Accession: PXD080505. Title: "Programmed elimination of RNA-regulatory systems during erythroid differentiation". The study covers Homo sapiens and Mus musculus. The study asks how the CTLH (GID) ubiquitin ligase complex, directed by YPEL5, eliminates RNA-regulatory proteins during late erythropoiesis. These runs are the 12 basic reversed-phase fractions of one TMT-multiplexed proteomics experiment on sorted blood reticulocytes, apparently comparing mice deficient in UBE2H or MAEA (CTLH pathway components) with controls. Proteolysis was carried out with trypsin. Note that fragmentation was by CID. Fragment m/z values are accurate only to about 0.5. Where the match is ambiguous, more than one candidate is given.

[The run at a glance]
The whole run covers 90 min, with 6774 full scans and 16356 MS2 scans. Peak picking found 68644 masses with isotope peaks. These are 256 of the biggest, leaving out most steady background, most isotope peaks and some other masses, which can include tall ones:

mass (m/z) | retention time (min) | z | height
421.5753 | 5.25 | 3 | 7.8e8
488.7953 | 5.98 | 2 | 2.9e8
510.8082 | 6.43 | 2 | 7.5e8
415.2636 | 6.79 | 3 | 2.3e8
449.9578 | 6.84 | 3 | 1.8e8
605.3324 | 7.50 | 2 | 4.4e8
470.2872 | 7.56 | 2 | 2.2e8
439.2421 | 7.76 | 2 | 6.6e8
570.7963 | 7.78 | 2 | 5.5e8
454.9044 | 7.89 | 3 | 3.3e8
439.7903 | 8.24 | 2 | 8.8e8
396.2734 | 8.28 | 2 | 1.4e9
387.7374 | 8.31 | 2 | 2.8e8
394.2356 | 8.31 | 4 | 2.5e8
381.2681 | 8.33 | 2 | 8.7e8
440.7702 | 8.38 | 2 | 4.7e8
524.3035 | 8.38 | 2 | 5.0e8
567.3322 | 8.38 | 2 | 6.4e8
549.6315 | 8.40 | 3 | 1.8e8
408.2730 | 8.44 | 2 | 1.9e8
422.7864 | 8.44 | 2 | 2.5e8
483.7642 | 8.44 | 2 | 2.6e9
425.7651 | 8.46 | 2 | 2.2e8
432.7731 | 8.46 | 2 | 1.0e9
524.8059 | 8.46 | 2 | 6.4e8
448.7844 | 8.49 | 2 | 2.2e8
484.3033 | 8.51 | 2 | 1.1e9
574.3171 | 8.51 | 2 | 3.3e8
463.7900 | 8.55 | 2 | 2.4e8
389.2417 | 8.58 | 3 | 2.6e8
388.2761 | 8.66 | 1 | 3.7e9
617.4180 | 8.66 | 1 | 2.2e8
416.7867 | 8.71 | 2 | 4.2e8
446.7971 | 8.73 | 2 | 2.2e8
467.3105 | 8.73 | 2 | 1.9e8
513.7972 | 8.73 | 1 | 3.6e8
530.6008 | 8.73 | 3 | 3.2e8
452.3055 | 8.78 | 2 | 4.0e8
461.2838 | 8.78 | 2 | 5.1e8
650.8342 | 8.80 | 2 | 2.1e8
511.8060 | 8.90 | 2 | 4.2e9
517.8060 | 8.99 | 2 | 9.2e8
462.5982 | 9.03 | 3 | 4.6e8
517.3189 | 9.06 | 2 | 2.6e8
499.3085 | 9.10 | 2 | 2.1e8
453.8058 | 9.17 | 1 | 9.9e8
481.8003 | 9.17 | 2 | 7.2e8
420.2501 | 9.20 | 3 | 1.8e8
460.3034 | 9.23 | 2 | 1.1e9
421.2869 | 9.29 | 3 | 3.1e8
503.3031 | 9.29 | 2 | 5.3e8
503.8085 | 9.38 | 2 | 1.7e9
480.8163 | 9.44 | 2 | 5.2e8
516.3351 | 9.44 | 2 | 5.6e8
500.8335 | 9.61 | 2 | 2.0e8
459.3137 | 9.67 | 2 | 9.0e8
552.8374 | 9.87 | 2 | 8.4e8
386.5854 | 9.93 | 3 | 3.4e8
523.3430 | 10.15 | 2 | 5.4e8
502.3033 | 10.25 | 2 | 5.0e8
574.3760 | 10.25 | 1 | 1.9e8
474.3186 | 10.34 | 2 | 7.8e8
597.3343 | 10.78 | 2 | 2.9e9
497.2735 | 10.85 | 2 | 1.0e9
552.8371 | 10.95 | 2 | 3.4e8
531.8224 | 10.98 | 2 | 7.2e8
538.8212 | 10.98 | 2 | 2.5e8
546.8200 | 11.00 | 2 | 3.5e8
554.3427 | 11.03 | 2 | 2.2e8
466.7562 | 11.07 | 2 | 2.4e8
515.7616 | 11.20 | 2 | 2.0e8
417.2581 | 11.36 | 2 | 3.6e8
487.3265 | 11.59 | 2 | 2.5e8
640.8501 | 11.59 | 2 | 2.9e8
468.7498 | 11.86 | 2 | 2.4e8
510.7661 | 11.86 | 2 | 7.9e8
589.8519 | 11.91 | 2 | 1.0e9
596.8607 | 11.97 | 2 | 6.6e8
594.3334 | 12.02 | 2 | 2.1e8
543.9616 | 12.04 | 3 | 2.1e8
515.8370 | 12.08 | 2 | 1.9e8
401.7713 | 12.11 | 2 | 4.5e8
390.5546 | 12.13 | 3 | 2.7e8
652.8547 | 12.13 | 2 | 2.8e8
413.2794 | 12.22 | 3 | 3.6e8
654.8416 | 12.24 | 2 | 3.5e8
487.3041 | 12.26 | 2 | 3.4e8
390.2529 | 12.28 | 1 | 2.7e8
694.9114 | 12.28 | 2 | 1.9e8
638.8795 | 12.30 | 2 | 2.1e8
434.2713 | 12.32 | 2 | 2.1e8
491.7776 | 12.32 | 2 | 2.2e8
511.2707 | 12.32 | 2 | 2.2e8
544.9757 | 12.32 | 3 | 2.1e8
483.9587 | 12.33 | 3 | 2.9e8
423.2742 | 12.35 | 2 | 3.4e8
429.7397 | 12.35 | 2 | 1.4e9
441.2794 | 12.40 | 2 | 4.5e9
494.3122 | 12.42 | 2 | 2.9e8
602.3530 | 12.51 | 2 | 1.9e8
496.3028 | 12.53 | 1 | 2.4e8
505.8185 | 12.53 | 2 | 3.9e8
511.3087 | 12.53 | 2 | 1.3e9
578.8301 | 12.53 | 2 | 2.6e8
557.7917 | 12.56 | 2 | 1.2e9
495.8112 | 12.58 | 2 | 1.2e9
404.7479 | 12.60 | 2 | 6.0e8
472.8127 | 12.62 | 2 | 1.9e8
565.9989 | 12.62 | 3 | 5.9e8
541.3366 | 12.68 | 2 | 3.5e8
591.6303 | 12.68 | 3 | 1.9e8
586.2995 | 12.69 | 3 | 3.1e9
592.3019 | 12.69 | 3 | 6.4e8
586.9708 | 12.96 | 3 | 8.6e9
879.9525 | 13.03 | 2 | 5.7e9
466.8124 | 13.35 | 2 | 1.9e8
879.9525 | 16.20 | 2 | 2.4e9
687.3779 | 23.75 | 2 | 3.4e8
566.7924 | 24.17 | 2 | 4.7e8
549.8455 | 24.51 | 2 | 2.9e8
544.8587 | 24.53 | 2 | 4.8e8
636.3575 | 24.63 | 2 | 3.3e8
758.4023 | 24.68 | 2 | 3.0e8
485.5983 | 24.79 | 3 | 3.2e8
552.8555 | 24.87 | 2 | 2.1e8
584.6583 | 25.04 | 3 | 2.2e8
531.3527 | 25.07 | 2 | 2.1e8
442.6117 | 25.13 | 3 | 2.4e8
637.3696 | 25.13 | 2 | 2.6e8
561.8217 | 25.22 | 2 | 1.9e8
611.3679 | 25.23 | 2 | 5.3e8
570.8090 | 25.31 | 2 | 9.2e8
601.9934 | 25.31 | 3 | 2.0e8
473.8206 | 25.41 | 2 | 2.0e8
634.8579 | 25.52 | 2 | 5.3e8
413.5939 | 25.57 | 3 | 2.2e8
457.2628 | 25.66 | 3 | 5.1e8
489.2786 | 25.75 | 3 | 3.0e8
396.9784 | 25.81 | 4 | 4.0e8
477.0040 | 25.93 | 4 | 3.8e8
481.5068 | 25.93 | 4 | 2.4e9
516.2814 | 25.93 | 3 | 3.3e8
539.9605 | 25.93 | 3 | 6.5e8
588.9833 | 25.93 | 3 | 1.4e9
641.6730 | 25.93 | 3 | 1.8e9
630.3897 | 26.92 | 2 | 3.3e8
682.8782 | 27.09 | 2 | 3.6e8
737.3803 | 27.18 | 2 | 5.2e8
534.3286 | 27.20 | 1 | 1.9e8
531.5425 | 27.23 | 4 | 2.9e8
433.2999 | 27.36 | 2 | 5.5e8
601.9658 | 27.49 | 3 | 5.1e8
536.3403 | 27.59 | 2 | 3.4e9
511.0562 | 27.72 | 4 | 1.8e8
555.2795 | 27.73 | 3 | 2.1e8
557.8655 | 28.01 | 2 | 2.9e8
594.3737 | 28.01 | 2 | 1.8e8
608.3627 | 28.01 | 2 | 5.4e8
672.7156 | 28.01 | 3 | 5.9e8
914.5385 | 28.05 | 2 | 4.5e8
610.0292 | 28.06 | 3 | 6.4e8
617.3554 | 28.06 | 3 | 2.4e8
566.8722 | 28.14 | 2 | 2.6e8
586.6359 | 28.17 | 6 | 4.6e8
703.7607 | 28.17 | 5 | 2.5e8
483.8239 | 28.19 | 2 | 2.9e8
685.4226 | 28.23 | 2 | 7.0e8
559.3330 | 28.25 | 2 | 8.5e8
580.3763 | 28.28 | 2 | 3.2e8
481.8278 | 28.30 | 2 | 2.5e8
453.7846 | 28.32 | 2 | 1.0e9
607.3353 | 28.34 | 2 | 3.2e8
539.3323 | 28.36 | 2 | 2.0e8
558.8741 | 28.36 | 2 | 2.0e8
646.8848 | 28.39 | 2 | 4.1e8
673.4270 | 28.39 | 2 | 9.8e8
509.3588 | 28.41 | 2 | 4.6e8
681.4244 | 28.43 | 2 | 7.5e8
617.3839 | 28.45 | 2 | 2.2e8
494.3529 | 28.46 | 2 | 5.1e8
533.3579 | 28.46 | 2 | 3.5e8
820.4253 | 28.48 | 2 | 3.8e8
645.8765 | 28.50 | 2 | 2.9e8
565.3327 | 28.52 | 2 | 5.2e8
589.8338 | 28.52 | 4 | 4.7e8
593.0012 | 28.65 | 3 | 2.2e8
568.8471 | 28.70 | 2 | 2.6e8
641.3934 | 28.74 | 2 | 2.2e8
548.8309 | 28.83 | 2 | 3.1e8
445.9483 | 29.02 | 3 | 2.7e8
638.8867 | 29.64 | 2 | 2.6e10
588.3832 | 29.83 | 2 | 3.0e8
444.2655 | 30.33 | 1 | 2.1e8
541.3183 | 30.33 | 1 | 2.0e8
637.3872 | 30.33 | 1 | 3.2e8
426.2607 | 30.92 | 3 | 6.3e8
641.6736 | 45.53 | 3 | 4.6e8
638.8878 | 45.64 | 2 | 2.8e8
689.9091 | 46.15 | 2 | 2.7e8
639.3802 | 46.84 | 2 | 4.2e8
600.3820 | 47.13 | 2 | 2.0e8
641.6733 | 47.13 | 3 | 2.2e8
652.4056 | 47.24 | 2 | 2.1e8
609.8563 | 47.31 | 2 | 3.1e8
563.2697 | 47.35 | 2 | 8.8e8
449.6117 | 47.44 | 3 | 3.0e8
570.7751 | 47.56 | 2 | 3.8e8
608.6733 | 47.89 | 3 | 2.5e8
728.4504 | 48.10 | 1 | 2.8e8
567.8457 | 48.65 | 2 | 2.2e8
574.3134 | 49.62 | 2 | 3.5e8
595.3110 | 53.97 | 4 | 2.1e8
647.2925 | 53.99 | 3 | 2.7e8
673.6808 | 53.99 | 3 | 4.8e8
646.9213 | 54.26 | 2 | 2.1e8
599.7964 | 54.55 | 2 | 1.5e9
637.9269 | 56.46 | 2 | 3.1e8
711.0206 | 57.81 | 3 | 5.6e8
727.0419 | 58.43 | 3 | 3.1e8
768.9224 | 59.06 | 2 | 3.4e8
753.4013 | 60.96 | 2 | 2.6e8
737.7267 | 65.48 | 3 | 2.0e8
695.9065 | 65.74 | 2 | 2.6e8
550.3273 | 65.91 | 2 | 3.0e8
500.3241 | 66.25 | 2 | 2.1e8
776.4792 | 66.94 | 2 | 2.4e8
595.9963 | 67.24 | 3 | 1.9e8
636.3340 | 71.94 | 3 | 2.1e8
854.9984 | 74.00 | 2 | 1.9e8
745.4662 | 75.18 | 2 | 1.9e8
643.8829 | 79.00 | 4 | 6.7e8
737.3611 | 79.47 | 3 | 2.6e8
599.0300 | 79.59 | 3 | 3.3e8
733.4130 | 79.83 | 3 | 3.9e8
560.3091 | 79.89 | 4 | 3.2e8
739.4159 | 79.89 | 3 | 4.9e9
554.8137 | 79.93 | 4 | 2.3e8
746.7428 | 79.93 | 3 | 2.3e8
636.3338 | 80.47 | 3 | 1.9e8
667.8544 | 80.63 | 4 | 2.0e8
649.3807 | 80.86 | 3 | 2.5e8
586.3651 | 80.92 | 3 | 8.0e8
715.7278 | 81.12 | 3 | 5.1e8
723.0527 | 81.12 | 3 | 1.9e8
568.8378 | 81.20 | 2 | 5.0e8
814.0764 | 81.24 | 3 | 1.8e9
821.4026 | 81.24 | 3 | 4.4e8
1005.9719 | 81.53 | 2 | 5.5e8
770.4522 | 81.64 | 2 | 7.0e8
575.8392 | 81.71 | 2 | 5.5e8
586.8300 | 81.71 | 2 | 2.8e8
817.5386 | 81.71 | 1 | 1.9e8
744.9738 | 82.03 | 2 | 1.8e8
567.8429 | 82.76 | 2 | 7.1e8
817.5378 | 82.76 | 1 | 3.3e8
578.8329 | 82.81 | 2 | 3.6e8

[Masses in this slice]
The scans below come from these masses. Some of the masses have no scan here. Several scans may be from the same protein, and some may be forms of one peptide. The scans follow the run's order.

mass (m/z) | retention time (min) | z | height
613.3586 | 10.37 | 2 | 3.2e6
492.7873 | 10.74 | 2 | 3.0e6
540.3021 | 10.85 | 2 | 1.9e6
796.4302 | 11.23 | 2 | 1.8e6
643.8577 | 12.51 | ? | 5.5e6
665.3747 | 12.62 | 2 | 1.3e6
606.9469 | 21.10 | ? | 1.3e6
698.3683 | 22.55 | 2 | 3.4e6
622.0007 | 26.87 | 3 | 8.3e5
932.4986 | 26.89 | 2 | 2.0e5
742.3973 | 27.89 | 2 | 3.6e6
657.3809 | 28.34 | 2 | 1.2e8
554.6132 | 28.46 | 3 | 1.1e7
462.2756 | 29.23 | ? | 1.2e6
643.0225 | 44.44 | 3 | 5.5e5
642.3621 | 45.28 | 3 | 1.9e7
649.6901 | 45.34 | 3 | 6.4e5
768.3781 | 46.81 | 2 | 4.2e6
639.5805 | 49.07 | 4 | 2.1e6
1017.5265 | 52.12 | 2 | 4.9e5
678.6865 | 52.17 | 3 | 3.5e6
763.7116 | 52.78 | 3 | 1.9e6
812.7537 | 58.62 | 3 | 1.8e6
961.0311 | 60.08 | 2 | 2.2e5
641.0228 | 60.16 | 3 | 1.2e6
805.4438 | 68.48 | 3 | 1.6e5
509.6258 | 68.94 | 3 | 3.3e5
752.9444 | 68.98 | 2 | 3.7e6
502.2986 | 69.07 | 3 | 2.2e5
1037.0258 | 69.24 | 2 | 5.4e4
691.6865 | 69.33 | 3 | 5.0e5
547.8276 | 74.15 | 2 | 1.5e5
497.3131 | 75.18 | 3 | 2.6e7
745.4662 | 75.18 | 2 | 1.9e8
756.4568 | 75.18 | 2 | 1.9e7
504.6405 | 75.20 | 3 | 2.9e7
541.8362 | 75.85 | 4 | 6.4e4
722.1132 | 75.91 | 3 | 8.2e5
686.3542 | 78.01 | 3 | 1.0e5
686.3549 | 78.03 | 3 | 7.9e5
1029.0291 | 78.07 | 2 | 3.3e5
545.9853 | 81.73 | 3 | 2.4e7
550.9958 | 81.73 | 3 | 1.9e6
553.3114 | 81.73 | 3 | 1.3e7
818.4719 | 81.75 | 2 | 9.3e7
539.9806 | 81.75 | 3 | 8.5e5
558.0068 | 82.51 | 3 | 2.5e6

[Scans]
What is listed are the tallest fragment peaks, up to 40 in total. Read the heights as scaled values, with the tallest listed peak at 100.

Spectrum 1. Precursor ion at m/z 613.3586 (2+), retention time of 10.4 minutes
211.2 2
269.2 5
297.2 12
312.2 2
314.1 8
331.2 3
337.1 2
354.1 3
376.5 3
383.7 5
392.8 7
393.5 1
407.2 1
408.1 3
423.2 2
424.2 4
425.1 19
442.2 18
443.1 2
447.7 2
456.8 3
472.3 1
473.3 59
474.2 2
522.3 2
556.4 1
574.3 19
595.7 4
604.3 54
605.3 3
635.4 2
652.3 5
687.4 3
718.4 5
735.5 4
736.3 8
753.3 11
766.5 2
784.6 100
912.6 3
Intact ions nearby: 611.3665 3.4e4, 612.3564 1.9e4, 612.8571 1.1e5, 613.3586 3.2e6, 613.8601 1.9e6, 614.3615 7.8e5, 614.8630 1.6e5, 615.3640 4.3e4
Matches:
* QGGAQPLTPK(+229.16) (high)
Protein: E3 ubiquitin-protein ligase TRIM56 (Trim56, Q80VI1)
Labelled peaks:
784.6: y5
473.3: y2
604.3: prec-H2O^2
574.3: y3
425.1: b5-NH3
442.2: b5
297.2: b4-NH3
753.3: b8
314.1: b4
736.3: b8-NH3
392.8: y5^2
652.3: b7
424.2: b5-H2O
735.5: b8-H2O
912.6: y6
376.5: y1
456.8: y6^2
687.4: y4
474.2: y2 iso1
522.3: b6-NH3
443.1: b5 iso1

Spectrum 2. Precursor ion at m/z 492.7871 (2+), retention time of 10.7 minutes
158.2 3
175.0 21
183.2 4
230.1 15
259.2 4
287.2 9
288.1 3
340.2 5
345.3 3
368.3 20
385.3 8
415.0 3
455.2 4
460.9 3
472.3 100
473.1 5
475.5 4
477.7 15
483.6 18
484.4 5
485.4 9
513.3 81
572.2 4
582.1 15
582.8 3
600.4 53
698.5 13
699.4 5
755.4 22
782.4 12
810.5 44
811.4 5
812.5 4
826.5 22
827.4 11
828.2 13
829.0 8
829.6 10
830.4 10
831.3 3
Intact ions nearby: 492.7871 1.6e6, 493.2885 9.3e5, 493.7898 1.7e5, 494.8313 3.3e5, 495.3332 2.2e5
Matches:
* (+229.16)-GPESPLR (high)
Protein: Junction-mediating and -regulatory protein (Jmy, Q9QXM1)
Labelled peaks:
472.3: y4
513.3: b3
600.4: b4
810.5: b6
175.0: y1
368.3: y3-NH3
483.6: prec-H2O^2
698.5: y6
485.4: a3
287.2: b1
385.3: y3
811.4: b6 iso1
473.1: y4 iso1
699.4: y6 iso1
455.2: y4-NH3
259.2: a1
158.2: y1-NH3

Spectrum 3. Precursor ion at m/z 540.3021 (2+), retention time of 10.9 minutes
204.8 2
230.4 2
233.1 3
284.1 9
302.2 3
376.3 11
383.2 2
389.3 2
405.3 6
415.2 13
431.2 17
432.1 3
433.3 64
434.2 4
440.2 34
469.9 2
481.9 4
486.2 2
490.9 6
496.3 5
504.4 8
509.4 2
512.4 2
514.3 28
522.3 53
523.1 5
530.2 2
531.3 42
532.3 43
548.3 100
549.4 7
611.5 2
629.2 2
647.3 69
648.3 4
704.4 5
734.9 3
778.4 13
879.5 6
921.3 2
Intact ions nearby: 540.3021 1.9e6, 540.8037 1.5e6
Matches:
* VTTMVDGK(+229.16) (high)
Protein: E3 ubiquitin-protein ligase TRIM56 (Trim56, Q80VI1)
Labelled peaks:
548.3: y3
647.3: y4 or b6
433.3: y2 or b4
532.3: b5
531.3: prec-H2O^2
440.2: y6^2
514.3: b5-H2O
431.2: y6-H2O^2
415.2: b4-H2O
778.4: y5
376.3: y1
284.1: b3-H2O
549.4: y3 iso1
879.5: y6
490.9: y7^2
704.4: b7
302.2: b3

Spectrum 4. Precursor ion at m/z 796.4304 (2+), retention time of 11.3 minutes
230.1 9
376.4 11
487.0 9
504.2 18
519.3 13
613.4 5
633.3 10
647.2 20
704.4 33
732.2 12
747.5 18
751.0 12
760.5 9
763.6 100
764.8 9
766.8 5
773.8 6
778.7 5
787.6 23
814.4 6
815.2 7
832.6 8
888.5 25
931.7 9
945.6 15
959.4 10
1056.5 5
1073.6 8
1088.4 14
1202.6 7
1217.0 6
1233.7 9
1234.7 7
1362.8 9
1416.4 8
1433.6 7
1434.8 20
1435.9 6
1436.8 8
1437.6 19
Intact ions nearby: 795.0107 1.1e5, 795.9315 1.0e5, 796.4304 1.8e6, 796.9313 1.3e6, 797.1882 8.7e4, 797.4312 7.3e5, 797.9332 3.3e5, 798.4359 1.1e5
Matches:
* (+229.16)-C(+57.02)EQLQAEQK(+229.16) (high)
Protein: Tax1-binding protein 1 homolog (Tax1bp1, Q3UKC1)
Labelled peaks:
704.4: y4
888.5: b5
787.6: prec-H2O^2
647.2: b3
504.2: y2
945.6: y6
1088.4: b7
519.3: b2
376.4: y1
633.3: y3
959.4: b6
760.5: b4
1073.6: y7
832.6: y5
1202.6: y8
814.4: y5-H2O
1056.5: y7-NH3

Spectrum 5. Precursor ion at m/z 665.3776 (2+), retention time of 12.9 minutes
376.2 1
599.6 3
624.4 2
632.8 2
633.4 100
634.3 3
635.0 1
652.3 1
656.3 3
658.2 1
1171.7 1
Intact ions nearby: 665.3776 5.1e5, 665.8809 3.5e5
Matches:
* (+229.16)-ATM(+15.99)ELYK(+229.16) (fairly high)
Protein: Isoform 2 of Interferon-stimulated gene 20 kDa protein (Isg20, Q9JL16-2) (or a close relative)
Labelled peaks:
656.3: prec-H2O^2
652.3: y3
376.2: y1

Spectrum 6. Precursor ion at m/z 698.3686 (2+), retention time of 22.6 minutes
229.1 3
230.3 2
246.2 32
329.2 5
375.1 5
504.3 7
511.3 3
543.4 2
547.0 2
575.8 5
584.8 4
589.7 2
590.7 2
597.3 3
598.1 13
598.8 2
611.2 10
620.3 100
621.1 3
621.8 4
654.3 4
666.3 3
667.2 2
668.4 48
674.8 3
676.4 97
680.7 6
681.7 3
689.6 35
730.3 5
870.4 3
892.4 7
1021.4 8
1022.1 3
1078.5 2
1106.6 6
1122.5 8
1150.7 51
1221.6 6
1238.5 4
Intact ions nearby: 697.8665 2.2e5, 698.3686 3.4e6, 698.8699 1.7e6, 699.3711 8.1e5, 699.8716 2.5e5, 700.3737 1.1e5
Matches: no peptide assigned

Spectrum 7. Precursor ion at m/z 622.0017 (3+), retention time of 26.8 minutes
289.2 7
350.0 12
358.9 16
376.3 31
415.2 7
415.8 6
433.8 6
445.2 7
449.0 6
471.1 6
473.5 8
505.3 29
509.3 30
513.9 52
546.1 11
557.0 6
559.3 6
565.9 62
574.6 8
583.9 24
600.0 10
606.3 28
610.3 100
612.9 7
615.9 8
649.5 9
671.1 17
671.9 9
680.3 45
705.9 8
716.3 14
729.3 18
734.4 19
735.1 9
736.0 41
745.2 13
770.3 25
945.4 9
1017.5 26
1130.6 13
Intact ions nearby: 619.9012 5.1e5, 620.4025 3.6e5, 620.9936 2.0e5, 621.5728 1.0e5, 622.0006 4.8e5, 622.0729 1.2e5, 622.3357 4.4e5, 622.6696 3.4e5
Matches:
* (+229.16)-EQLEC(+57.02)QLQTEK(+229.16) (high)
Protein: Tax1-binding protein 1 homolog (Tax1bp1, Q3UKC1)
Labelled peaks:
565.9: b7^2
680.3: b9^2
736.0: b10-H2O^2
376.3: y1
509.3: b6^2
505.3: y2
606.3: y3
1017.5: b6
734.4: y4
729.3: b4
716.3: y4-H2O
1130.6: b7
745.2: b10^2
415.2: y5-H2O^2
445.2: b5^2
557.0: b7-H2O^2
559.3: y7-H2O^2

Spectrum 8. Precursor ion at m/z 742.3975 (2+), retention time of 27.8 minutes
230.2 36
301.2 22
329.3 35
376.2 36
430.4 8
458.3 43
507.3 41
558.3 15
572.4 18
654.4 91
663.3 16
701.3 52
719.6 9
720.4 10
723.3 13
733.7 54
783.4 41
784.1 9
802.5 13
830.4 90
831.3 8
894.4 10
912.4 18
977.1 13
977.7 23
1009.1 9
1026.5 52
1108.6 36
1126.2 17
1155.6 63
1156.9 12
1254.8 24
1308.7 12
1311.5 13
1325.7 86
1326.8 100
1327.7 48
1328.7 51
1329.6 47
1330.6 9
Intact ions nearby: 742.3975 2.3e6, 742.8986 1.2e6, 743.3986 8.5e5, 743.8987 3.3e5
Matches:
* (+229.16)-VENEEFMK(+229.16) (high)
Protein: Tax1-binding protein 1 homolog (Tax1bp1, Q3UKC1)
Labelled peaks:
654.4: y3
830.4: b5
1155.6: y7
733.7: prec-H2O^2
1026.5: y6
701.3: b4
458.3: b2
507.3: y2
783.4: y4
376.2: y1
1108.6: b7
329.3: b1
301.2: a1
912.4: y5
572.4: b3
894.4: y5-H2O
430.4: a2
831.3: b5 iso1

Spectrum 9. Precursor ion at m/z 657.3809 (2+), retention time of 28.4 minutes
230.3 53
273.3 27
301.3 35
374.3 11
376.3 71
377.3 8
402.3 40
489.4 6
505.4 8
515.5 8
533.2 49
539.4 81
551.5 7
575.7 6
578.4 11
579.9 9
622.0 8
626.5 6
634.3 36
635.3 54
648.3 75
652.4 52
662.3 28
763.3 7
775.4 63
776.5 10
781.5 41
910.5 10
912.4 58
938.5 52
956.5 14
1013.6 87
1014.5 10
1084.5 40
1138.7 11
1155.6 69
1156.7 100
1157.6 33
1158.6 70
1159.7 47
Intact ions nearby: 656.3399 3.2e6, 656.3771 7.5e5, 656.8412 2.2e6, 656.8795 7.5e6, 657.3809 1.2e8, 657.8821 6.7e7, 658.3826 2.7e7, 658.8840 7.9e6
Matches:
* (+229.16)-ATMELYK(+229.16) (high)
Protein: Isoform 2 of Interferon-stimulated gene 20 kDa protein (Isg20, Q9JL16-2) (or a close relative)
Labelled peaks:
1013.6: y6
539.4: y2
648.3: prec-H2O^2
376.3: y1
775.4: b5
912.4: y5
652.4: y3
938.5: b6
533.2: b3
781.5: y4
402.3: b2
634.3: y3-H2O or a4
301.3: b1
662.3: b4
273.3: a1
374.3: a2
776.5: b5 iso1
1014.5: y6 iso1
910.5: a6
505.4: a3
377.3: y1 iso1
763.3: y4-H2O

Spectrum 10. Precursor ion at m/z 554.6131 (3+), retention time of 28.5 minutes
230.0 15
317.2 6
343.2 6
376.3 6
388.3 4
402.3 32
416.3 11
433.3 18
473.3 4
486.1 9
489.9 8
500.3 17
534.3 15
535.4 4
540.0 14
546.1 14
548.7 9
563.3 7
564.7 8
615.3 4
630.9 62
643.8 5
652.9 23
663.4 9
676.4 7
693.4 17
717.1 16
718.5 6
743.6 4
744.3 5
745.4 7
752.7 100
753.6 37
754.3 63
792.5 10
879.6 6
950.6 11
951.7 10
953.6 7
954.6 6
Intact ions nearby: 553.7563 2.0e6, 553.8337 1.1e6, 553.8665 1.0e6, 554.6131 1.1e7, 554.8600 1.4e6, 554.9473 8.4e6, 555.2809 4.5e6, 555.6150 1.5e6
Matches:
* (+229.16)-GDAMIMEETGK(+229.16) plus a sodium ion in place of a proton (+21.982 Da), site not determined (fairly high)
Protein: Proliferation-associated protein 2G4 (Pa2g4, P50580)
Labelled peaks:
630.9: y9^2
402.3: b2
433.3: y2
500.3: b7^2
534.3: y3
663.4: y4
548.7: prec-H2O^3
564.7: b8^2
376.3: y1
643.8: b10^2
535.4: y3 iso1
615.3: b9^2

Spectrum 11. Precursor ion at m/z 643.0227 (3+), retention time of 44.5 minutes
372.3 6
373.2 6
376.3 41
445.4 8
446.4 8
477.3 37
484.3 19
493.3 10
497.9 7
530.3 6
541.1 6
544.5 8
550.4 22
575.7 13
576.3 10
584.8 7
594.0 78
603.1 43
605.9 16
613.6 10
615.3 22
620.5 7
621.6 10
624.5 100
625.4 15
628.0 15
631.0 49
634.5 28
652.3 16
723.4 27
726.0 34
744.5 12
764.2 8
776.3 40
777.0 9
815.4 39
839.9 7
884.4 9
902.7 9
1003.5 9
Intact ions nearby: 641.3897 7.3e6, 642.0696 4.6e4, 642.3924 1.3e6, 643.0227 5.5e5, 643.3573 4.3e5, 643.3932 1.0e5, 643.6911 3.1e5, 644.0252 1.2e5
Matches:
* (+229.16)-LSDQAASTNSVFTK(+229.16) (high)
Protein: Tax1-binding protein 1 homolog (Tax1bp1, Q3UKC1)
Labelled peaks:
624.5: y3
594.0: b10-H2O^2
603.1: b10^2
376.3: y1
776.3: b13^2
815.4: b6
477.3: y2
726.0: b12^2
723.4: y4
550.4: b9-H2O^2
652.3: b11^2
628.0: y10^2
625.4: y3 iso1
744.5: b5
493.3: b8-H2O^2
884.4: b7-H2O
1003.5: b8

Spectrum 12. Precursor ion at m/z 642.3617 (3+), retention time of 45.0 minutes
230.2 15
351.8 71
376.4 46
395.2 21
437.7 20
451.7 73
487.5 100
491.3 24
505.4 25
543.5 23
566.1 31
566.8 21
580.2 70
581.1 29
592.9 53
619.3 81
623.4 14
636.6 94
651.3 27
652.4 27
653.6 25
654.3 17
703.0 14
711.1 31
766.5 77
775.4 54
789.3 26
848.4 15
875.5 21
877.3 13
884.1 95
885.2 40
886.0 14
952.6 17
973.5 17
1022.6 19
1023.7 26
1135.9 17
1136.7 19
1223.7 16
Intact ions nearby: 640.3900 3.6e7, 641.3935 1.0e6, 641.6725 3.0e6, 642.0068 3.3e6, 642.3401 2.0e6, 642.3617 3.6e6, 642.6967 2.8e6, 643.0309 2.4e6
Matches:
* (+229.16)-K(+229.16)DAEAWFNEK(+229.16) (high)
Protein: Keratin, type I cytoskeletal 10 (KRT10, P13645, Homo sapiens) (or a close relative), a common contaminant
Labelled peaks:
487.5: b5^2
636.6: prec-H2O^3
619.3: y3
766.5: y4
451.7: b4^2
351.8: b2^2
580.2: b6^2
775.4: b9^2
376.4: y1
711.1: b8^2
1023.7: y6
505.4: y2
952.6: y5
1223.7: y8

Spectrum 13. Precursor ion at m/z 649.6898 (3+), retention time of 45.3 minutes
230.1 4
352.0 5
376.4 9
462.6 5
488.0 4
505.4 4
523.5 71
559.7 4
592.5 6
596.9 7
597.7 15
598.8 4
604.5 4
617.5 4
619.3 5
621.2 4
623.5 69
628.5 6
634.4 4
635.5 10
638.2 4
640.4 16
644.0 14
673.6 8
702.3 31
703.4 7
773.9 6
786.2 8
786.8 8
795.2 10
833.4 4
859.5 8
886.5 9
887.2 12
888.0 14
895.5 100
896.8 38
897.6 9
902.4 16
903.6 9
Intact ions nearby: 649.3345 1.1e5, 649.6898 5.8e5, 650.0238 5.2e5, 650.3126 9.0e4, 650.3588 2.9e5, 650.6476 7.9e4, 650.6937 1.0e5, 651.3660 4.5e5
Matches: unassigned

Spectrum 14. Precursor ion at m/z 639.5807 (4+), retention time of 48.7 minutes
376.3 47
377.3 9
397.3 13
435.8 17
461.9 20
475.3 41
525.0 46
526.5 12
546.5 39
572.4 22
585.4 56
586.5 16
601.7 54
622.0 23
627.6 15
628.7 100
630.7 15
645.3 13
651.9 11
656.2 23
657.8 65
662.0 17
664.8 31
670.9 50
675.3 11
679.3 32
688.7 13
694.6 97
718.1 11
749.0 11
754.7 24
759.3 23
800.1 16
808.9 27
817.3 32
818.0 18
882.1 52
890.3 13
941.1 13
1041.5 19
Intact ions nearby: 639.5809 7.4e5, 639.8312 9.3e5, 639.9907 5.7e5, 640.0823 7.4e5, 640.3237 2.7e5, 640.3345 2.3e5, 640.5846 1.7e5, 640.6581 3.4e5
Matches: unassigned

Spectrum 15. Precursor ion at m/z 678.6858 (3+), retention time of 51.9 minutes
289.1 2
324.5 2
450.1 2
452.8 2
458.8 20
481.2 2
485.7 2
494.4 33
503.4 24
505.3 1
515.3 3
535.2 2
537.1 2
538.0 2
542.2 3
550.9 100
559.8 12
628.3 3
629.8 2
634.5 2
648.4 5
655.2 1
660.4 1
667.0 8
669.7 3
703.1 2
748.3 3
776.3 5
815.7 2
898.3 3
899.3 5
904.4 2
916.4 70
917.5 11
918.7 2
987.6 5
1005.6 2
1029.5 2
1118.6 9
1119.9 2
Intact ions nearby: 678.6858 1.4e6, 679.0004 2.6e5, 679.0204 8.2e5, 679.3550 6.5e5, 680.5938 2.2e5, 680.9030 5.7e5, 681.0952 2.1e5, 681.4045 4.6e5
Matches:
* (+229.16)-FSALQQTLPAENTDNR (high)
Protein: Eukaryotic translation initiation factor 4 gamma 1 (Eif4g1, Q6NZJ6)
Labelled peaks:
550.9: b8-H2O^2
916.4: y8
503.4: b7^2
458.8: y8^2
559.8: b8^2
917.5: y8 iso1
1118.6: b8
648.4: b4
776.3: b5
987.6: b7-H2O
899.3: y8-NH3
515.3: y9^2
748.3: y6
898.3: y8-H2O
1005.6: b7
904.4: b6
1029.5: y9

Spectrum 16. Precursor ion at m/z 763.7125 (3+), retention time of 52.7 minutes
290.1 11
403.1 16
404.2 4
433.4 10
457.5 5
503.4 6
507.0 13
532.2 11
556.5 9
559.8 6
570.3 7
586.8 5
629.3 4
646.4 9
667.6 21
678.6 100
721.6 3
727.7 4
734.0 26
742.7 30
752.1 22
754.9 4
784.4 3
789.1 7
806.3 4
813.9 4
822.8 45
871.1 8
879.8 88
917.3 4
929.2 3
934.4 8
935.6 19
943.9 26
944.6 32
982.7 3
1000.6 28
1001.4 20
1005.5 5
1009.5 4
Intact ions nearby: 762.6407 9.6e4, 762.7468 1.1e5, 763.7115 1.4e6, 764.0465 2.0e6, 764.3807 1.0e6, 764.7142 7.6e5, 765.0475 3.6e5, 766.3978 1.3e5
Matches:
* C(+57.02)ELENC(+57.02)QPFVVETLHGK(+229.16) (high)
Protein: Amidophosphoribosyltransferase (Ppat, Q8CIH9)
Labelled peaks:
678.6: y10^2
879.8: y13^2
822.8: y12^2
742.7: y11^2
1000.6: y15^2
943.9: y14^2
667.6: y15^3
403.1: b3
507.0: y7^2
532.2: b4
290.1: b2
433.4: y2
556.5: y8^2
646.4: b5
934.4: b7
570.3: y3
457.5: y6^2
917.3: b7-NH3
404.2: b3 iso1
806.3: b6
929.2: b15^2
784.4: y5

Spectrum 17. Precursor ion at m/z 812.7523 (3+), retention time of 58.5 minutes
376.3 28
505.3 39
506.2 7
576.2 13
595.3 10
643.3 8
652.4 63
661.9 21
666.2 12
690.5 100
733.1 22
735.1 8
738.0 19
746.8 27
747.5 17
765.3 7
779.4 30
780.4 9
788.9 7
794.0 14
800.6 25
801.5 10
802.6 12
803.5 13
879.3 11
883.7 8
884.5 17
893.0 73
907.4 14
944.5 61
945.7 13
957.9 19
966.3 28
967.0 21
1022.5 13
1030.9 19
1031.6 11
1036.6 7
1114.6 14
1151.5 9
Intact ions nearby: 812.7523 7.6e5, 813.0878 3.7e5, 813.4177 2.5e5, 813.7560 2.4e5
Matches:
* (+229.16)-HDIAIQEN(+0.98)GNGLEYFEK(+229.16) (fairly high)
Protein: Amidophosphoribosyltransferase (Ppat, Q8CIH9)
Labelled peaks:
690.5: b11^2
893.0: b14^2
652.4: y3
944.5: y5
505.3: y2
779.4: b5
966.3: b15^2
376.3: y1
746.8: b12^2
661.9: b10^2
738.0: b12-H2O^2
1030.9: b16^2
907.4: b6
1114.6: y7
576.2: b8^2
1022.5: b16-NH3^2 or b16-H2O^2
802.6: b13-H2O^2
666.2: b4
595.3: b3
1151.5: b8
780.4: b5 iso1
643.3: y9^2
506.2: y2 iso1
1036.6: b7
765.3: y11^2

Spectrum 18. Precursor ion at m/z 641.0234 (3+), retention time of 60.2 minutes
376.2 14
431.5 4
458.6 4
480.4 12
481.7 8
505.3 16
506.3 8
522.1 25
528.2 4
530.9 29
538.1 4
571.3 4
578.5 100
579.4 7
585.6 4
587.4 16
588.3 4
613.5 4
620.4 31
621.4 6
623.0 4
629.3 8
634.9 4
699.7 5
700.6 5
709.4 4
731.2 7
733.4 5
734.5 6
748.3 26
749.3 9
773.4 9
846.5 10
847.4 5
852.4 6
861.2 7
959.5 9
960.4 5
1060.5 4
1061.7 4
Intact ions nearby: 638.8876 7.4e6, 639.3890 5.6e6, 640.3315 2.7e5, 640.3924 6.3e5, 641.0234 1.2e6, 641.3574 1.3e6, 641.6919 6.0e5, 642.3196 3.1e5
Matches:
* (+229.16)-DSDSVILTLQDEK(+229.16) (high)
Protein: Rab9 effector protein with kelch motifs (Rabepk, Q8VCH5)
Labelled peaks:
578.5: b9-H2O^2
620.4: y3
530.9: b8^2
748.3: y4
522.1: b8-H2O^2
505.3: y2
587.4: b9^2
376.2: y1
480.4: b7^2
846.5: b6
749.3: y4 iso1
959.5: b7
773.4: b12^2
481.7: y6^2
506.3: y2 iso1
621.4: y3 iso1
733.4: b5
847.4: b6 iso1
960.4: b7 iso1
1060.5: b8

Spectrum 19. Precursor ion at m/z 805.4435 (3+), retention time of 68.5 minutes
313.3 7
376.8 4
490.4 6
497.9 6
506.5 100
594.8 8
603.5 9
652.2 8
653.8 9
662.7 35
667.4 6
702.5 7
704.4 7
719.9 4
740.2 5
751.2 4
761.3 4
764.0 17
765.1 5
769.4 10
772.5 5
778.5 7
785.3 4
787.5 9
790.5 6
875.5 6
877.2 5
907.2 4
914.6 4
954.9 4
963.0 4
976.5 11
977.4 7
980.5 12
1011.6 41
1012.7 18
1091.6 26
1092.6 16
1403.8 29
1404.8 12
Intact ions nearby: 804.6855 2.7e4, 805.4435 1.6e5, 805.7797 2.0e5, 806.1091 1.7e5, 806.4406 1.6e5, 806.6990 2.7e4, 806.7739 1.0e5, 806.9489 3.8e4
Matches:
* (+229.16)-M(+15.99)QFPQVDPSQPPLTINK(+229.16) (high)
Protein: Type II inositol 1,4,5-trisphosphate 5-phosphatase (Inpp5b, Q8K337)
Labelled peaks:
506.5: y7^2
1011.6: y7
662.7: y10^2
1403.8: b10
1091.6: b7
1012.7: y7 iso1
1092.6: b7 iso1
1404.8: b10 iso1
976.5: b6
769.4: y12^2
653.8: y10-H2O^2 or y10-NH3^2
603.5: y3
652.2: b3
594.8: b8^2
977.4: b6 iso1
704.4: y4
702.5: b10^2
490.4: y2
790.5: b12-H2O^2
751.2: b11^2
963.0: b15^2
914.6: y6
719.9: y11^2

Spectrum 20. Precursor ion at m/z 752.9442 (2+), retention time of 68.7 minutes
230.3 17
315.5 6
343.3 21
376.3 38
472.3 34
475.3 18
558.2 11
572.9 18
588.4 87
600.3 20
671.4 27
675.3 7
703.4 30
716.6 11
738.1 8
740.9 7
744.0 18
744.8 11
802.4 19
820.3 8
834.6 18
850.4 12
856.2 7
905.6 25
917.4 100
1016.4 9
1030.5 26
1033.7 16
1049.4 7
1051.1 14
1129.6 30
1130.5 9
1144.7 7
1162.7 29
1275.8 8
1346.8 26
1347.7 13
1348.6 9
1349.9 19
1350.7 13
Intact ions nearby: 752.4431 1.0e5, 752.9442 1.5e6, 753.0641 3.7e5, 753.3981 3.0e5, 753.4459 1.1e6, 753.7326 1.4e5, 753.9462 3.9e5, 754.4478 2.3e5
Matches:
* (+229.16)-IEQAMDLVK(+229.16) (high)
Protein: TSC22 domain family protein 4 (Tsc22d4, Q9EQN3) (or a close relative)
Labelled peaks:
917.4: b6
588.4: y3
376.3: y1
472.3: b2
703.4: y4
1129.6: b8
1162.7: y8
671.4: b4
1030.5: b7
905.6: y6
343.3: b1
600.3: b3
802.4: b5
572.9: y8-H2O^2
744.0: prec-H2O^2
475.3: y2
834.6: y5
1033.7: y7
1130.5: b8 iso1
1144.7: y8-H2O
315.5: a1

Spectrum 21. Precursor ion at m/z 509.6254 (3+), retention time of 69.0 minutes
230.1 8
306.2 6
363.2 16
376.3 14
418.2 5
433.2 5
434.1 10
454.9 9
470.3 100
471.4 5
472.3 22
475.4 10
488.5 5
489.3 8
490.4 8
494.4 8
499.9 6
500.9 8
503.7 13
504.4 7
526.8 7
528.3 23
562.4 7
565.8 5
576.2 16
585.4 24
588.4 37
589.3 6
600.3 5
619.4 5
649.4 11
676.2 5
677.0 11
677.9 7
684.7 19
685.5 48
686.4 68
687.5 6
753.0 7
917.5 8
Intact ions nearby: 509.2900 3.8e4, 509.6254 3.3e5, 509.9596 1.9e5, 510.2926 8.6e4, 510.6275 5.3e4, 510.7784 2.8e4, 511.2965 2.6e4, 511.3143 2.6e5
Relative to scan 20, the neutral mass is about 21.98 Da heavier. Shared peaks include that scan's b2, b3, y1, y2 and y3.
Matches:
* (+229.16)-IEQAMDLVK(+229.16) with a sodium ion in place of a proton (+21.982 Da); the site is not settled (fairly high)
Protein: TSC22 domain family protein 4 (Tsc22d4, Q9EQN3) (or a close relative)
Labelled peaks:
470.3: b6^2
588.4: y3
528.3: y7^2
472.3: b2
363.2: y4^2
576.2: b8^2
376.3: y1
503.7: prec-H2O^3
475.4: y2
526.8: b7^2
589.3: y3 iso1
600.3: b3

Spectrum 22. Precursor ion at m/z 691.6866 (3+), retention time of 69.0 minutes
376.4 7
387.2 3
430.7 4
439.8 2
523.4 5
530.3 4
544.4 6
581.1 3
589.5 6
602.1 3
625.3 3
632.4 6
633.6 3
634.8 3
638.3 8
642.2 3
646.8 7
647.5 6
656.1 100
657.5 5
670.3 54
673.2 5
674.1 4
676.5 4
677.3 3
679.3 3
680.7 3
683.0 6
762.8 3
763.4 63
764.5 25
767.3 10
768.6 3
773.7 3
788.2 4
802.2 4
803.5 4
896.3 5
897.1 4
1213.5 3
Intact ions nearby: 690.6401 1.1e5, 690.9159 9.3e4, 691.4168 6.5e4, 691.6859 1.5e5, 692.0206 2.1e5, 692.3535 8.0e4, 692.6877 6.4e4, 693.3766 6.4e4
Matches:
* (+229.16)-ALAFMPPGYEEDM(+15.99)K(+229.16) (high)
Protein: N-alpha-acetyltransferase 15, NatA auxiliary subunit (Naa15, Q80UM3)
Labelled peaks:
656.1: y9^2
763.4: b5
764.5: b5 iso1
767.3: y4
638.3: y3
376.4: y1
632.4: b4
589.5: b9^2
896.3: y5
523.4: y2
1213.5: y8

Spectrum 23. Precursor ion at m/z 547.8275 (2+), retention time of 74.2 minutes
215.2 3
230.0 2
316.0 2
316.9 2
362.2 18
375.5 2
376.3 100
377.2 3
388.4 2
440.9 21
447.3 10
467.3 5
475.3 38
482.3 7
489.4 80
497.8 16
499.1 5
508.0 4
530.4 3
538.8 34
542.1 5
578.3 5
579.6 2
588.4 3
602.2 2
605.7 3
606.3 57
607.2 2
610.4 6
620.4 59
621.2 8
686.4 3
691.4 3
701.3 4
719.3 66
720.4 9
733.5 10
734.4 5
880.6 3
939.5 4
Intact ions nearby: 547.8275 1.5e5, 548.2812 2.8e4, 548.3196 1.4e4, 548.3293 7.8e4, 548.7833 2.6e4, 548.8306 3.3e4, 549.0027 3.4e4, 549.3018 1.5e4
Matches:
* DVFLMLK(+229.16) (high)
Protein: Kinesin-like protein KIF2A (Kif2a, P28740)
Labelled peaks:
376.3: y1
489.4: y2
719.3: b6
620.4: y3
606.3: b5
475.3: b4
538.8: prec-H2O^2
440.9: y5^2
362.2: b3
733.5: y4
447.3: a4
720.4: b6 iso1
621.2: y3 iso1
734.4: y4 iso1
578.3: a5
691.4: a6
215.2: b2
377.2: y1 iso1
880.6: y5
588.4: b5-H2O
607.2: b5 iso1

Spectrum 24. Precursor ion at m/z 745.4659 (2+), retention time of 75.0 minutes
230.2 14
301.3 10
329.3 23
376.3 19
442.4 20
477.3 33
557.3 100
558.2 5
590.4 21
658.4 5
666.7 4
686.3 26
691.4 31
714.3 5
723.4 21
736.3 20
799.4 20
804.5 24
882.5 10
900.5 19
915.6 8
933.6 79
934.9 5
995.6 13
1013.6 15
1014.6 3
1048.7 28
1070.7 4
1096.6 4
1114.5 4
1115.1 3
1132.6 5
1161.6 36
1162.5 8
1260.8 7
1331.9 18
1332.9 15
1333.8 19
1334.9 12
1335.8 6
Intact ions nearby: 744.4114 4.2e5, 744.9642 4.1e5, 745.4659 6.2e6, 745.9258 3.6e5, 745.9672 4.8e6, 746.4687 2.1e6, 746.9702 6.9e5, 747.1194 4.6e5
Matches:
* (+229.16)-VLDELTLTK(+229.16) (high)
Protein: Keratin, type I cytoskeletal 10 (KRT10, P13645, Homo sapiens) (or a close relative), a common contaminant
Labelled peaks:
557.3: b3
933.6: y6
1161.6: y8
477.3: y2
691.4: y4
1048.7: y7
686.3: b4
804.5: y5
329.3: b1
590.4: y3
799.4: b5
736.3: prec-H2O^2
442.4: b2
376.3: y1
900.5: b6
1013.6: b7
995.6: b7-H2O
882.5: b6-H2O
301.3: a1
915.6: y6-H2O
1162.5: y8 iso1
658.4: a4
558.2: b3 iso1
1096.6: b8-H2O
1014.6: b7 iso1

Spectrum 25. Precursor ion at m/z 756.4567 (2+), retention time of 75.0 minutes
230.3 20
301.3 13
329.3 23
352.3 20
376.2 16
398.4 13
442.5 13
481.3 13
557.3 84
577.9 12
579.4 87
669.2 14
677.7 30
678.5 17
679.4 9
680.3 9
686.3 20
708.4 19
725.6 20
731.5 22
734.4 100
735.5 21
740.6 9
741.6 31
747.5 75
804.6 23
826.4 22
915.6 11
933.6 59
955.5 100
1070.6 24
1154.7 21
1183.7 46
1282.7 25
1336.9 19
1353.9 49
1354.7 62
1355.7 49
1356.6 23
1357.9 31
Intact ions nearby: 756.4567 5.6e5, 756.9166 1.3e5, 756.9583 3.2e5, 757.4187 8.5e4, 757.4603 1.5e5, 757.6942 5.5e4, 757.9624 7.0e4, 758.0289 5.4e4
Relative to scan 24, the neutral mass is about 21.98 Da heavier. Recurring here: that scan's b1, b2, b3, y1 and y5. Moved by the same mass: scan 24's b4 to 708.4, y6 to 955.5, y7 to 1070.6, y8 to 1183.7.
Matches:
* (+229.16)-VLDELTLTK(+229.16) with a sodium ion in place of a proton (+21.982 Da); the site is not settled (fairly high)
Protein: Keratin, type I cytoskeletal 10 (KRT10, P13645, Homo sapiens) (or a close relative), a common contaminant
Labelled peaks:
955.5: y6
557.3: b3
747.5: prec-H2O^2
1183.7: y8
1070.6: y7
329.3: b1
804.6: y5
708.4: b4
376.2: y1
301.3: a1
442.5: b2
680.3: a4

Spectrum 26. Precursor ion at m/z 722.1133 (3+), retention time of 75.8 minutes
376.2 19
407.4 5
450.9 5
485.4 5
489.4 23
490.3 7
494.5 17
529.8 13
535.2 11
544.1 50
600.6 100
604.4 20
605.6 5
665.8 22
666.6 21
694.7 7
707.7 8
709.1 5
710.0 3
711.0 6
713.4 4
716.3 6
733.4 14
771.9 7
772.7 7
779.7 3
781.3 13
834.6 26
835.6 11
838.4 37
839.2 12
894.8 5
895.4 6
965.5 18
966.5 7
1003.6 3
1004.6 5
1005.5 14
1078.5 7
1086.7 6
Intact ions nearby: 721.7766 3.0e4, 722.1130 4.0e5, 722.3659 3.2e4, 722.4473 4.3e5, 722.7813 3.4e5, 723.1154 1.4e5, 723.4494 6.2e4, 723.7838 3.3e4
Matches:
* (+229.16)-K(+229.16)IISSVIMTEDIK(+229.16) (high)
Protein: Eukaryotic translation initiation factor 4 gamma 1 (Eif4g1, Q6NZJ6)
Labelled peaks:
600.6: b7^2
544.1: b6^2
838.4: b11^2
834.6: y5
489.4: y2
665.8: b8^2
604.4: y3
376.2: y1
965.5: y6
494.5: b5^2
733.4: y4
781.3: b10^2
835.6: y5 iso1
1078.5: y7
966.5: y6 iso1
771.9: b10-H2O^2
490.3: y2 iso1
1086.7: b6
605.6: y3 iso1
407.4: b3^2
450.9: b4^2

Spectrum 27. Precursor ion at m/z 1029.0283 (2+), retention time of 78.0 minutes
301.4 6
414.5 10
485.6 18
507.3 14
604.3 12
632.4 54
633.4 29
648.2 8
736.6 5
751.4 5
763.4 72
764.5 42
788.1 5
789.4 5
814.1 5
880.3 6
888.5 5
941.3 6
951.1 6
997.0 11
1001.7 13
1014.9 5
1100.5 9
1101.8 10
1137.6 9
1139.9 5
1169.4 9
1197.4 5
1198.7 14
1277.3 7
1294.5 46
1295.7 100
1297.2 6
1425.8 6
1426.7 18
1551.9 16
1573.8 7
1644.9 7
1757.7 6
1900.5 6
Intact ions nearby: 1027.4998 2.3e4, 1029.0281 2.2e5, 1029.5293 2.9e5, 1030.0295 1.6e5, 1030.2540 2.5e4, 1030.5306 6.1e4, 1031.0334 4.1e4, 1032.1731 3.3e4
Compared with scan 22, this peptide measures about 16.00 Da lighter. Shared peaks include scan 22's b4 and b5. Moved by the same mass, divided by the ion's charge: scan 22's y2 to 507.3, y4 to 751.4, y5 to 880.3, y8 to 1197.4, y9^2 to 648.2.
Matches:
* (+229.16)-ALAFMPPGYEEDMK(+229.16) (high)
Protein: N-alpha-acetyltransferase 15, NatA auxiliary subunit (Naa15, Q80UM3)
Labelled peaks:
763.4: b5
632.4: b4
1294.5: y9
764.5: b5 iso1
633.4: b4 iso1
485.6: b3
507.3: y2
604.3: y3-H2O or a4
414.5: b2
1100.5: y7
648.2: y9^2
301.4: b1
1425.8: y10
880.3: y5
1197.4: y8
751.4: y4

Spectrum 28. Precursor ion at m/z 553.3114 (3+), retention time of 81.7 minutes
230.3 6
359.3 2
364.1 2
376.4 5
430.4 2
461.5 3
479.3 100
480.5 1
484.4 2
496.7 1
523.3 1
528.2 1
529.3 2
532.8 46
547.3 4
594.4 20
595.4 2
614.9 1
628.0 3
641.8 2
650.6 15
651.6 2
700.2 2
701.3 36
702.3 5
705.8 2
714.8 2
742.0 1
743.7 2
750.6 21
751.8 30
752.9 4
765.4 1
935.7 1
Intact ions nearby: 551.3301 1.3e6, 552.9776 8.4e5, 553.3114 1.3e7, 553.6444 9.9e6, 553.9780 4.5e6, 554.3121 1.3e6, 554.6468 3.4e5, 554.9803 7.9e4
Matches:
* (+229.16)-EAVGDLLDAFK(+229.16) + a sodium ion in place of a proton (+21.982 Da) (site open) (fairly high)
Protein: Eukaryotic translation initiation factor 4 gamma 1 (Eif4g1, Q6NZJ6)
Labelled peaks:
479.3: y6^2
532.8: b8^2
701.3: b5
594.4: y3
650.6: y10^2
376.4: y1
702.3: b5 iso1
595.4: y3 iso1

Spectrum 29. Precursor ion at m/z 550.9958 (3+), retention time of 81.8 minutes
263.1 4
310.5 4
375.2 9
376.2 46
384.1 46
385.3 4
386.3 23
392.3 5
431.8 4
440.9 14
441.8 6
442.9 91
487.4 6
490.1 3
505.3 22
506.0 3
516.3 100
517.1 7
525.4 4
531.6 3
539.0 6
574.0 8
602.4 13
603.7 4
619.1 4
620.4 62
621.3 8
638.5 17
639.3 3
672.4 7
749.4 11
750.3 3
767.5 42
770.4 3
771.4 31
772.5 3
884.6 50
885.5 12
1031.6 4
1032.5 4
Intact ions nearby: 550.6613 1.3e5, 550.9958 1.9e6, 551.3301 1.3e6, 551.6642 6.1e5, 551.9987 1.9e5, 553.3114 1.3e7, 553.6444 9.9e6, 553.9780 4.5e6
Matches:
* (+229.16)-EVLLSLFDEK(+229.16) (high)
Protein: Tryptophan 2,3-dioxygenase (TDO2, P48775, Homo sapiens)
Labelled peaks:
516.3: b7^2
442.9: b6^2
620.4: y3
884.6: b6
376.2: y1
384.1: y4^2
767.5: y4
771.4: b5
386.3: b5^2
505.3: y2
638.5: b9^2
440.9: y5^2
602.4: y3-H2O
885.5: b6 iso1
749.4: y4-H2O
621.3: y3 iso1
574.0: b8^2
487.4: y2-H2O
431.8: y5-H2O^2
1031.6: b7
772.5: b5 iso1
750.3: y4-H2O iso1

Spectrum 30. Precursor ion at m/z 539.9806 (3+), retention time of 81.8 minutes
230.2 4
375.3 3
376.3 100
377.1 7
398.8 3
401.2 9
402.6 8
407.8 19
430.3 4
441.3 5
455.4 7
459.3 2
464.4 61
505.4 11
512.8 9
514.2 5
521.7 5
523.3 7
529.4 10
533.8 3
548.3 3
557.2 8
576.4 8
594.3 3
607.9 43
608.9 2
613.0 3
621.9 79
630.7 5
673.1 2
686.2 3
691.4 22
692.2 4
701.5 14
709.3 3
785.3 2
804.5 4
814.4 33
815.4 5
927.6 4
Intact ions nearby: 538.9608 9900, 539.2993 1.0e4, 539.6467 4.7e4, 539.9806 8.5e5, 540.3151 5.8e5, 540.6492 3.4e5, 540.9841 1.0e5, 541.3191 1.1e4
Compared with scan 28, this peptide measures about 39.99 Da lighter. Recurring here: that scan's b5, y1 and y3. Moved by the same mass, divided by the ion's charge: that scan's b8^2 to 512.8, y6^2 to 459.3.
Matches:
* (+229.16)-EAVGDLLD(-18.01)AFK(+229.16) (fairly high)
Protein: Eukaryotic translation initiation factor 4 gamma 1 (Eif4g1, Q6NZJ6)
Labelled peaks:
376.3: y1
621.9: b10^2
464.4: b7^2
814.4: b6
691.4: y4
407.8: b6^2
701.5: b5
505.4: y2-H2O
529.4: b3
512.8: b8^2
576.4: y3-H2O
377.1: y1 iso1
523.3: y2
815.4: b6 iso1
692.2: y4 iso1
927.6: b7
430.3: b2
804.5: y5
548.3: b9^2
594.3: y3
459.3: y6^2

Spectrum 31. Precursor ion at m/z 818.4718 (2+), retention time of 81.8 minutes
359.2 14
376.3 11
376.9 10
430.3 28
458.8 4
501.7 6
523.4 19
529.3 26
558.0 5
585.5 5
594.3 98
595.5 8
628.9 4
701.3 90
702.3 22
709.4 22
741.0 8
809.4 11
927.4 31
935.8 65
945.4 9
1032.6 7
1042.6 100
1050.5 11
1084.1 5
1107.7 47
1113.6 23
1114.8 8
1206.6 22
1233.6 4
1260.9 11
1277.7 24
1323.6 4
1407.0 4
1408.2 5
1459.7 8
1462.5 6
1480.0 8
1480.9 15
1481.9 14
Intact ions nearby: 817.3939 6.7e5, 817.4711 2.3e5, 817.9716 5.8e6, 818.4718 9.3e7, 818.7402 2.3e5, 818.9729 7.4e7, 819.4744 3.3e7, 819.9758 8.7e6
Compared with scan 30, the neutral mass is about 18.01 Da heavier. Shared peaks include scan 30's b2, b3, b5, b7, y1, y2 and y3. Moved by the same mass: scan 30's y4 to 709.4.
Matches:
* (+229.16)-EAVGDLLDAFK(+229.16) (high)
Protein: Eukaryotic translation initiation factor 4 gamma 1 (Eif4g1, Q6NZJ6)
Labelled peaks:
1042.6: b8
594.3: y3
701.3: b5
1107.7: y8
927.4: b7
430.3: b2
529.3: b3
1277.7: y10
1113.6: b9
702.3: b5 iso1
1206.6: y9
709.4: y4
523.4: y2
359.2: b1
376.3: y1
1050.5: y7
809.4: prec-H2O^2
1114.8: b9 iso1
595.5: y3 iso1
1032.6: y7-H2O

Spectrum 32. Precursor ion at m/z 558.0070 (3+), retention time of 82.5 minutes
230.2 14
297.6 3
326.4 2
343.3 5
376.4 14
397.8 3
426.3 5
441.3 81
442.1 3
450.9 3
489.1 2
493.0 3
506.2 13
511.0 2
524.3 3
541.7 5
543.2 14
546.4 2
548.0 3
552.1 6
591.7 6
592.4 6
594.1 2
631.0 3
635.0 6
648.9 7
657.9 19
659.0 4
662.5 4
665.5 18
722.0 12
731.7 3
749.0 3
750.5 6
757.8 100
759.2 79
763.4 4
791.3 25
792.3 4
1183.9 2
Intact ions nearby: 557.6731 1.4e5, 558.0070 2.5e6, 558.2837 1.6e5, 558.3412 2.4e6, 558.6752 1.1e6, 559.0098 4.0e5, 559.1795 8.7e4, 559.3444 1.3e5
Matches: unknown

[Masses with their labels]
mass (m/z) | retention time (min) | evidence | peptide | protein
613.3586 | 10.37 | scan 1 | QGGAQPLTPK(+229.16) | Trim56
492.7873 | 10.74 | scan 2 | (+229.16)-GPESPLR | Jmy
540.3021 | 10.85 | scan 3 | VTTMVDGK(+229.16) | Trim56
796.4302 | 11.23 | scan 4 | (+229.16)-C(+57.02)EQLQAEQK(+229.16) | Tax1bp1
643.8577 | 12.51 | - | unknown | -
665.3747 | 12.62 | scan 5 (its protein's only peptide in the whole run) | (+229.16)-ATM(+15.99)ELYK(+229.16) | Isg20 (or a close relative) (rests on one peptide)
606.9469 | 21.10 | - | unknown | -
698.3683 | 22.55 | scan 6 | unknown | -
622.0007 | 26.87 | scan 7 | (+229.16)-EQLEC(+57.02)QLQTEK(+229.16) | Tax1bp1
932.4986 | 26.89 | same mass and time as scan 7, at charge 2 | (+229.16)-EQLEC(+57.02)QLQTEK(+229.16) | Tax1bp1
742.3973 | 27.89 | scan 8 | (+229.16)-VENEEFMK(+229.16) | Tax1bp1
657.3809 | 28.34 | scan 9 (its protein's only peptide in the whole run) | (+229.16)-ATMELYK(+229.16) | Isg20 (or a close relative) (rests on one peptide)
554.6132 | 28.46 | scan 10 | (+229.16)-GDAMIMEETGK(+229.16), carrying a sodium ion in place of a proton (+21.982 Da) at an undetermined site | Pa2g4
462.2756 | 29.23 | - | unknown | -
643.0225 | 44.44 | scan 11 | (+229.16)-LSDQAASTNSVFTK(+229.16) | Tax1bp1
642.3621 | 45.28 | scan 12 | (+229.16)-K(+229.16)DAEAWFNEK(+229.16) | KRT10 of Homo sapiens (or a close relative), a contaminant
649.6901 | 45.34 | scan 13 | unknown | -
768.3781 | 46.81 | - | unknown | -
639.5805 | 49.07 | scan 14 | unknown | -
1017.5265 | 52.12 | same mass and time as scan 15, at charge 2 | (+229.16)-FSALQQTLPAENTDNR | Eif4g1
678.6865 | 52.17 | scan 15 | (+229.16)-FSALQQTLPAENTDNR | Eif4g1
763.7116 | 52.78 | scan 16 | C(+57.02)ELENC(+57.02)QPFVVETLHGK(+229.16) | Ppat
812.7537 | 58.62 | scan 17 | (+229.16)-HDIAIQEN(+0.98)GNGLEYFEK(+229.16) | Ppat
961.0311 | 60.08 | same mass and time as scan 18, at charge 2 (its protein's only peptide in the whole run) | (+229.16)-DSDSVILTLQDEK(+229.16) | Rabepk (rests on one peptide)
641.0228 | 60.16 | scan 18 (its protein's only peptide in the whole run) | (+229.16)-DSDSVILTLQDEK(+229.16) | Rabepk (rests on one peptide)
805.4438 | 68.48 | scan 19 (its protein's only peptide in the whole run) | (+229.16)-M(+15.99)QFPQVDPSQPPLTINK(+229.16) | Inpp5b (rests on one peptide)
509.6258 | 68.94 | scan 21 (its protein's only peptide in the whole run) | (+229.16)-IEQAMDLVK(+229.16) and a sodium ion in place of a proton (+21.982 Da), position not fixed by the fragments | Tsc22d4 (or a close relative) (rests on one peptide)
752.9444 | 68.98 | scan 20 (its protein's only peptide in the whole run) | (+229.16)-IEQAMDLVK(+229.16) | Tsc22d4 (or a close relative) (rests on one peptide)
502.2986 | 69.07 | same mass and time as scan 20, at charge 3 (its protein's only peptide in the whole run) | (+229.16)-IEQAMDLVK(+229.16) | Tsc22d4 (or a close relative) (rests on one peptide)
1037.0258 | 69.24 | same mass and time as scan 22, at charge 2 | (+229.16)-ALAFMPPGYEEDM(+15.99)K(+229.16) | Naa15
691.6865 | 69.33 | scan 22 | (+229.16)-ALAFMPPGYEEDM(+15.99)K(+229.16) | Naa15
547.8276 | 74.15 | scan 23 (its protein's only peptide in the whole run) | DVFLMLK(+229.16) | Kif2a (rests on one peptide)
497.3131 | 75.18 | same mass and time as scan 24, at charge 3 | (+229.16)-VLDELTLTK(+229.16) | KRT10 of Homo sapiens (or a close relative), a contaminant
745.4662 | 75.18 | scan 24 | (+229.16)-VLDELTLTK(+229.16) | KRT10 of Homo sapiens (or a close relative), a contaminant
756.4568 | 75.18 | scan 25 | (+229.16)-VLDELTLTK(+229.16) and a sodium ion in place of a proton (+21.982 Da), position not fixed by the fragments | KRT10 of Homo sapiens (or a close relative), a contaminant
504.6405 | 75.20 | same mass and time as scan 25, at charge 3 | (+229.16)-VLDELTLTK(+229.16), carrying a sodium ion in place of a proton (+21.982 Da) at an undetermined site | KRT10 of Homo sapiens (or a close relative), a contaminant
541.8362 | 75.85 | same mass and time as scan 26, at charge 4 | (+229.16)-K(+229.16)IISSVIMTEDIK(+229.16) | Eif4g1
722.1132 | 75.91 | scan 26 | (+229.16)-K(+229.16)IISSVIMTEDIK(+229.16) | Eif4g1
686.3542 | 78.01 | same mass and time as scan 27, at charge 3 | (+229.16)-ALAFMPPGYEEDMK(+229.16) | Naa15
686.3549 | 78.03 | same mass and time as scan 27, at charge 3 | (+229.16)-ALAFMPPGYEEDMK(+229.16) | Naa15
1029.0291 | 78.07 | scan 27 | (+229.16)-ALAFMPPGYEEDMK(+229.16) | Naa15
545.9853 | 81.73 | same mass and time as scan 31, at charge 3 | (+229.16)-EAVGDLLDAFK(+229.16) | Eif4g1
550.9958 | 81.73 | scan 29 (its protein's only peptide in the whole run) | (+229.16)-EVLLSLFDEK(+229.16) | TDO2 (rests on one peptide)
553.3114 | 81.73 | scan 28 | (+229.16)-EAVGDLLDAFK(+229.16) + a sodium ion in place of a proton (+21.982 Da) (site open) | Eif4g1
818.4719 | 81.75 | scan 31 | (+229.16)-EAVGDLLDAFK(+229.16) | Eif4g1
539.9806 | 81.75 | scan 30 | (+229.16)-EAVGDLLD(-18.01)AFK(+229.16) | Eif4g1
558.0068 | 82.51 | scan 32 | unknown | -

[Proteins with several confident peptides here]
- Scans 1 and 3: 2 peptides of E3 ubiquitin-protein ligase TRIM56 (Trim56, Q80VI1). These scans cover residues 406-415 and 706-713 of its 734 residues.
- Scans 4, 7, 8 and 11: 4 peptides of Tax1-binding protein 1 homolog (Tax1bp1, Q3UKC1). These scans cover residues 196-204, 215-222, 267-277 and 466-479 of its 814 residues.
- Scans 12, 24 and 25: 2 peptides of Keratin, type I cytoskeletal 10 (KRT10, P13645, Homo sapiens), a common contaminant. These scans cover residues 258-266 and 334-343 of its 584 residues. 1 of the peptides could also come from a close relative.
- Scans 15, 26, 28, 30 and 31: 3 peptides of Eukaryotic translation initiation factor 4 gamma 1 (Eif4g1, Q6NZJ6). These scans cover residues 529-539, 718-730 and 1125-1140 of its 1600 residues.
- Scans 16 and 17: 2 peptides of Amidophosphoribosyltransferase (Ppat, Q8CIH9). These scans cover residues 100-116 and 483-499 of its 517 residues.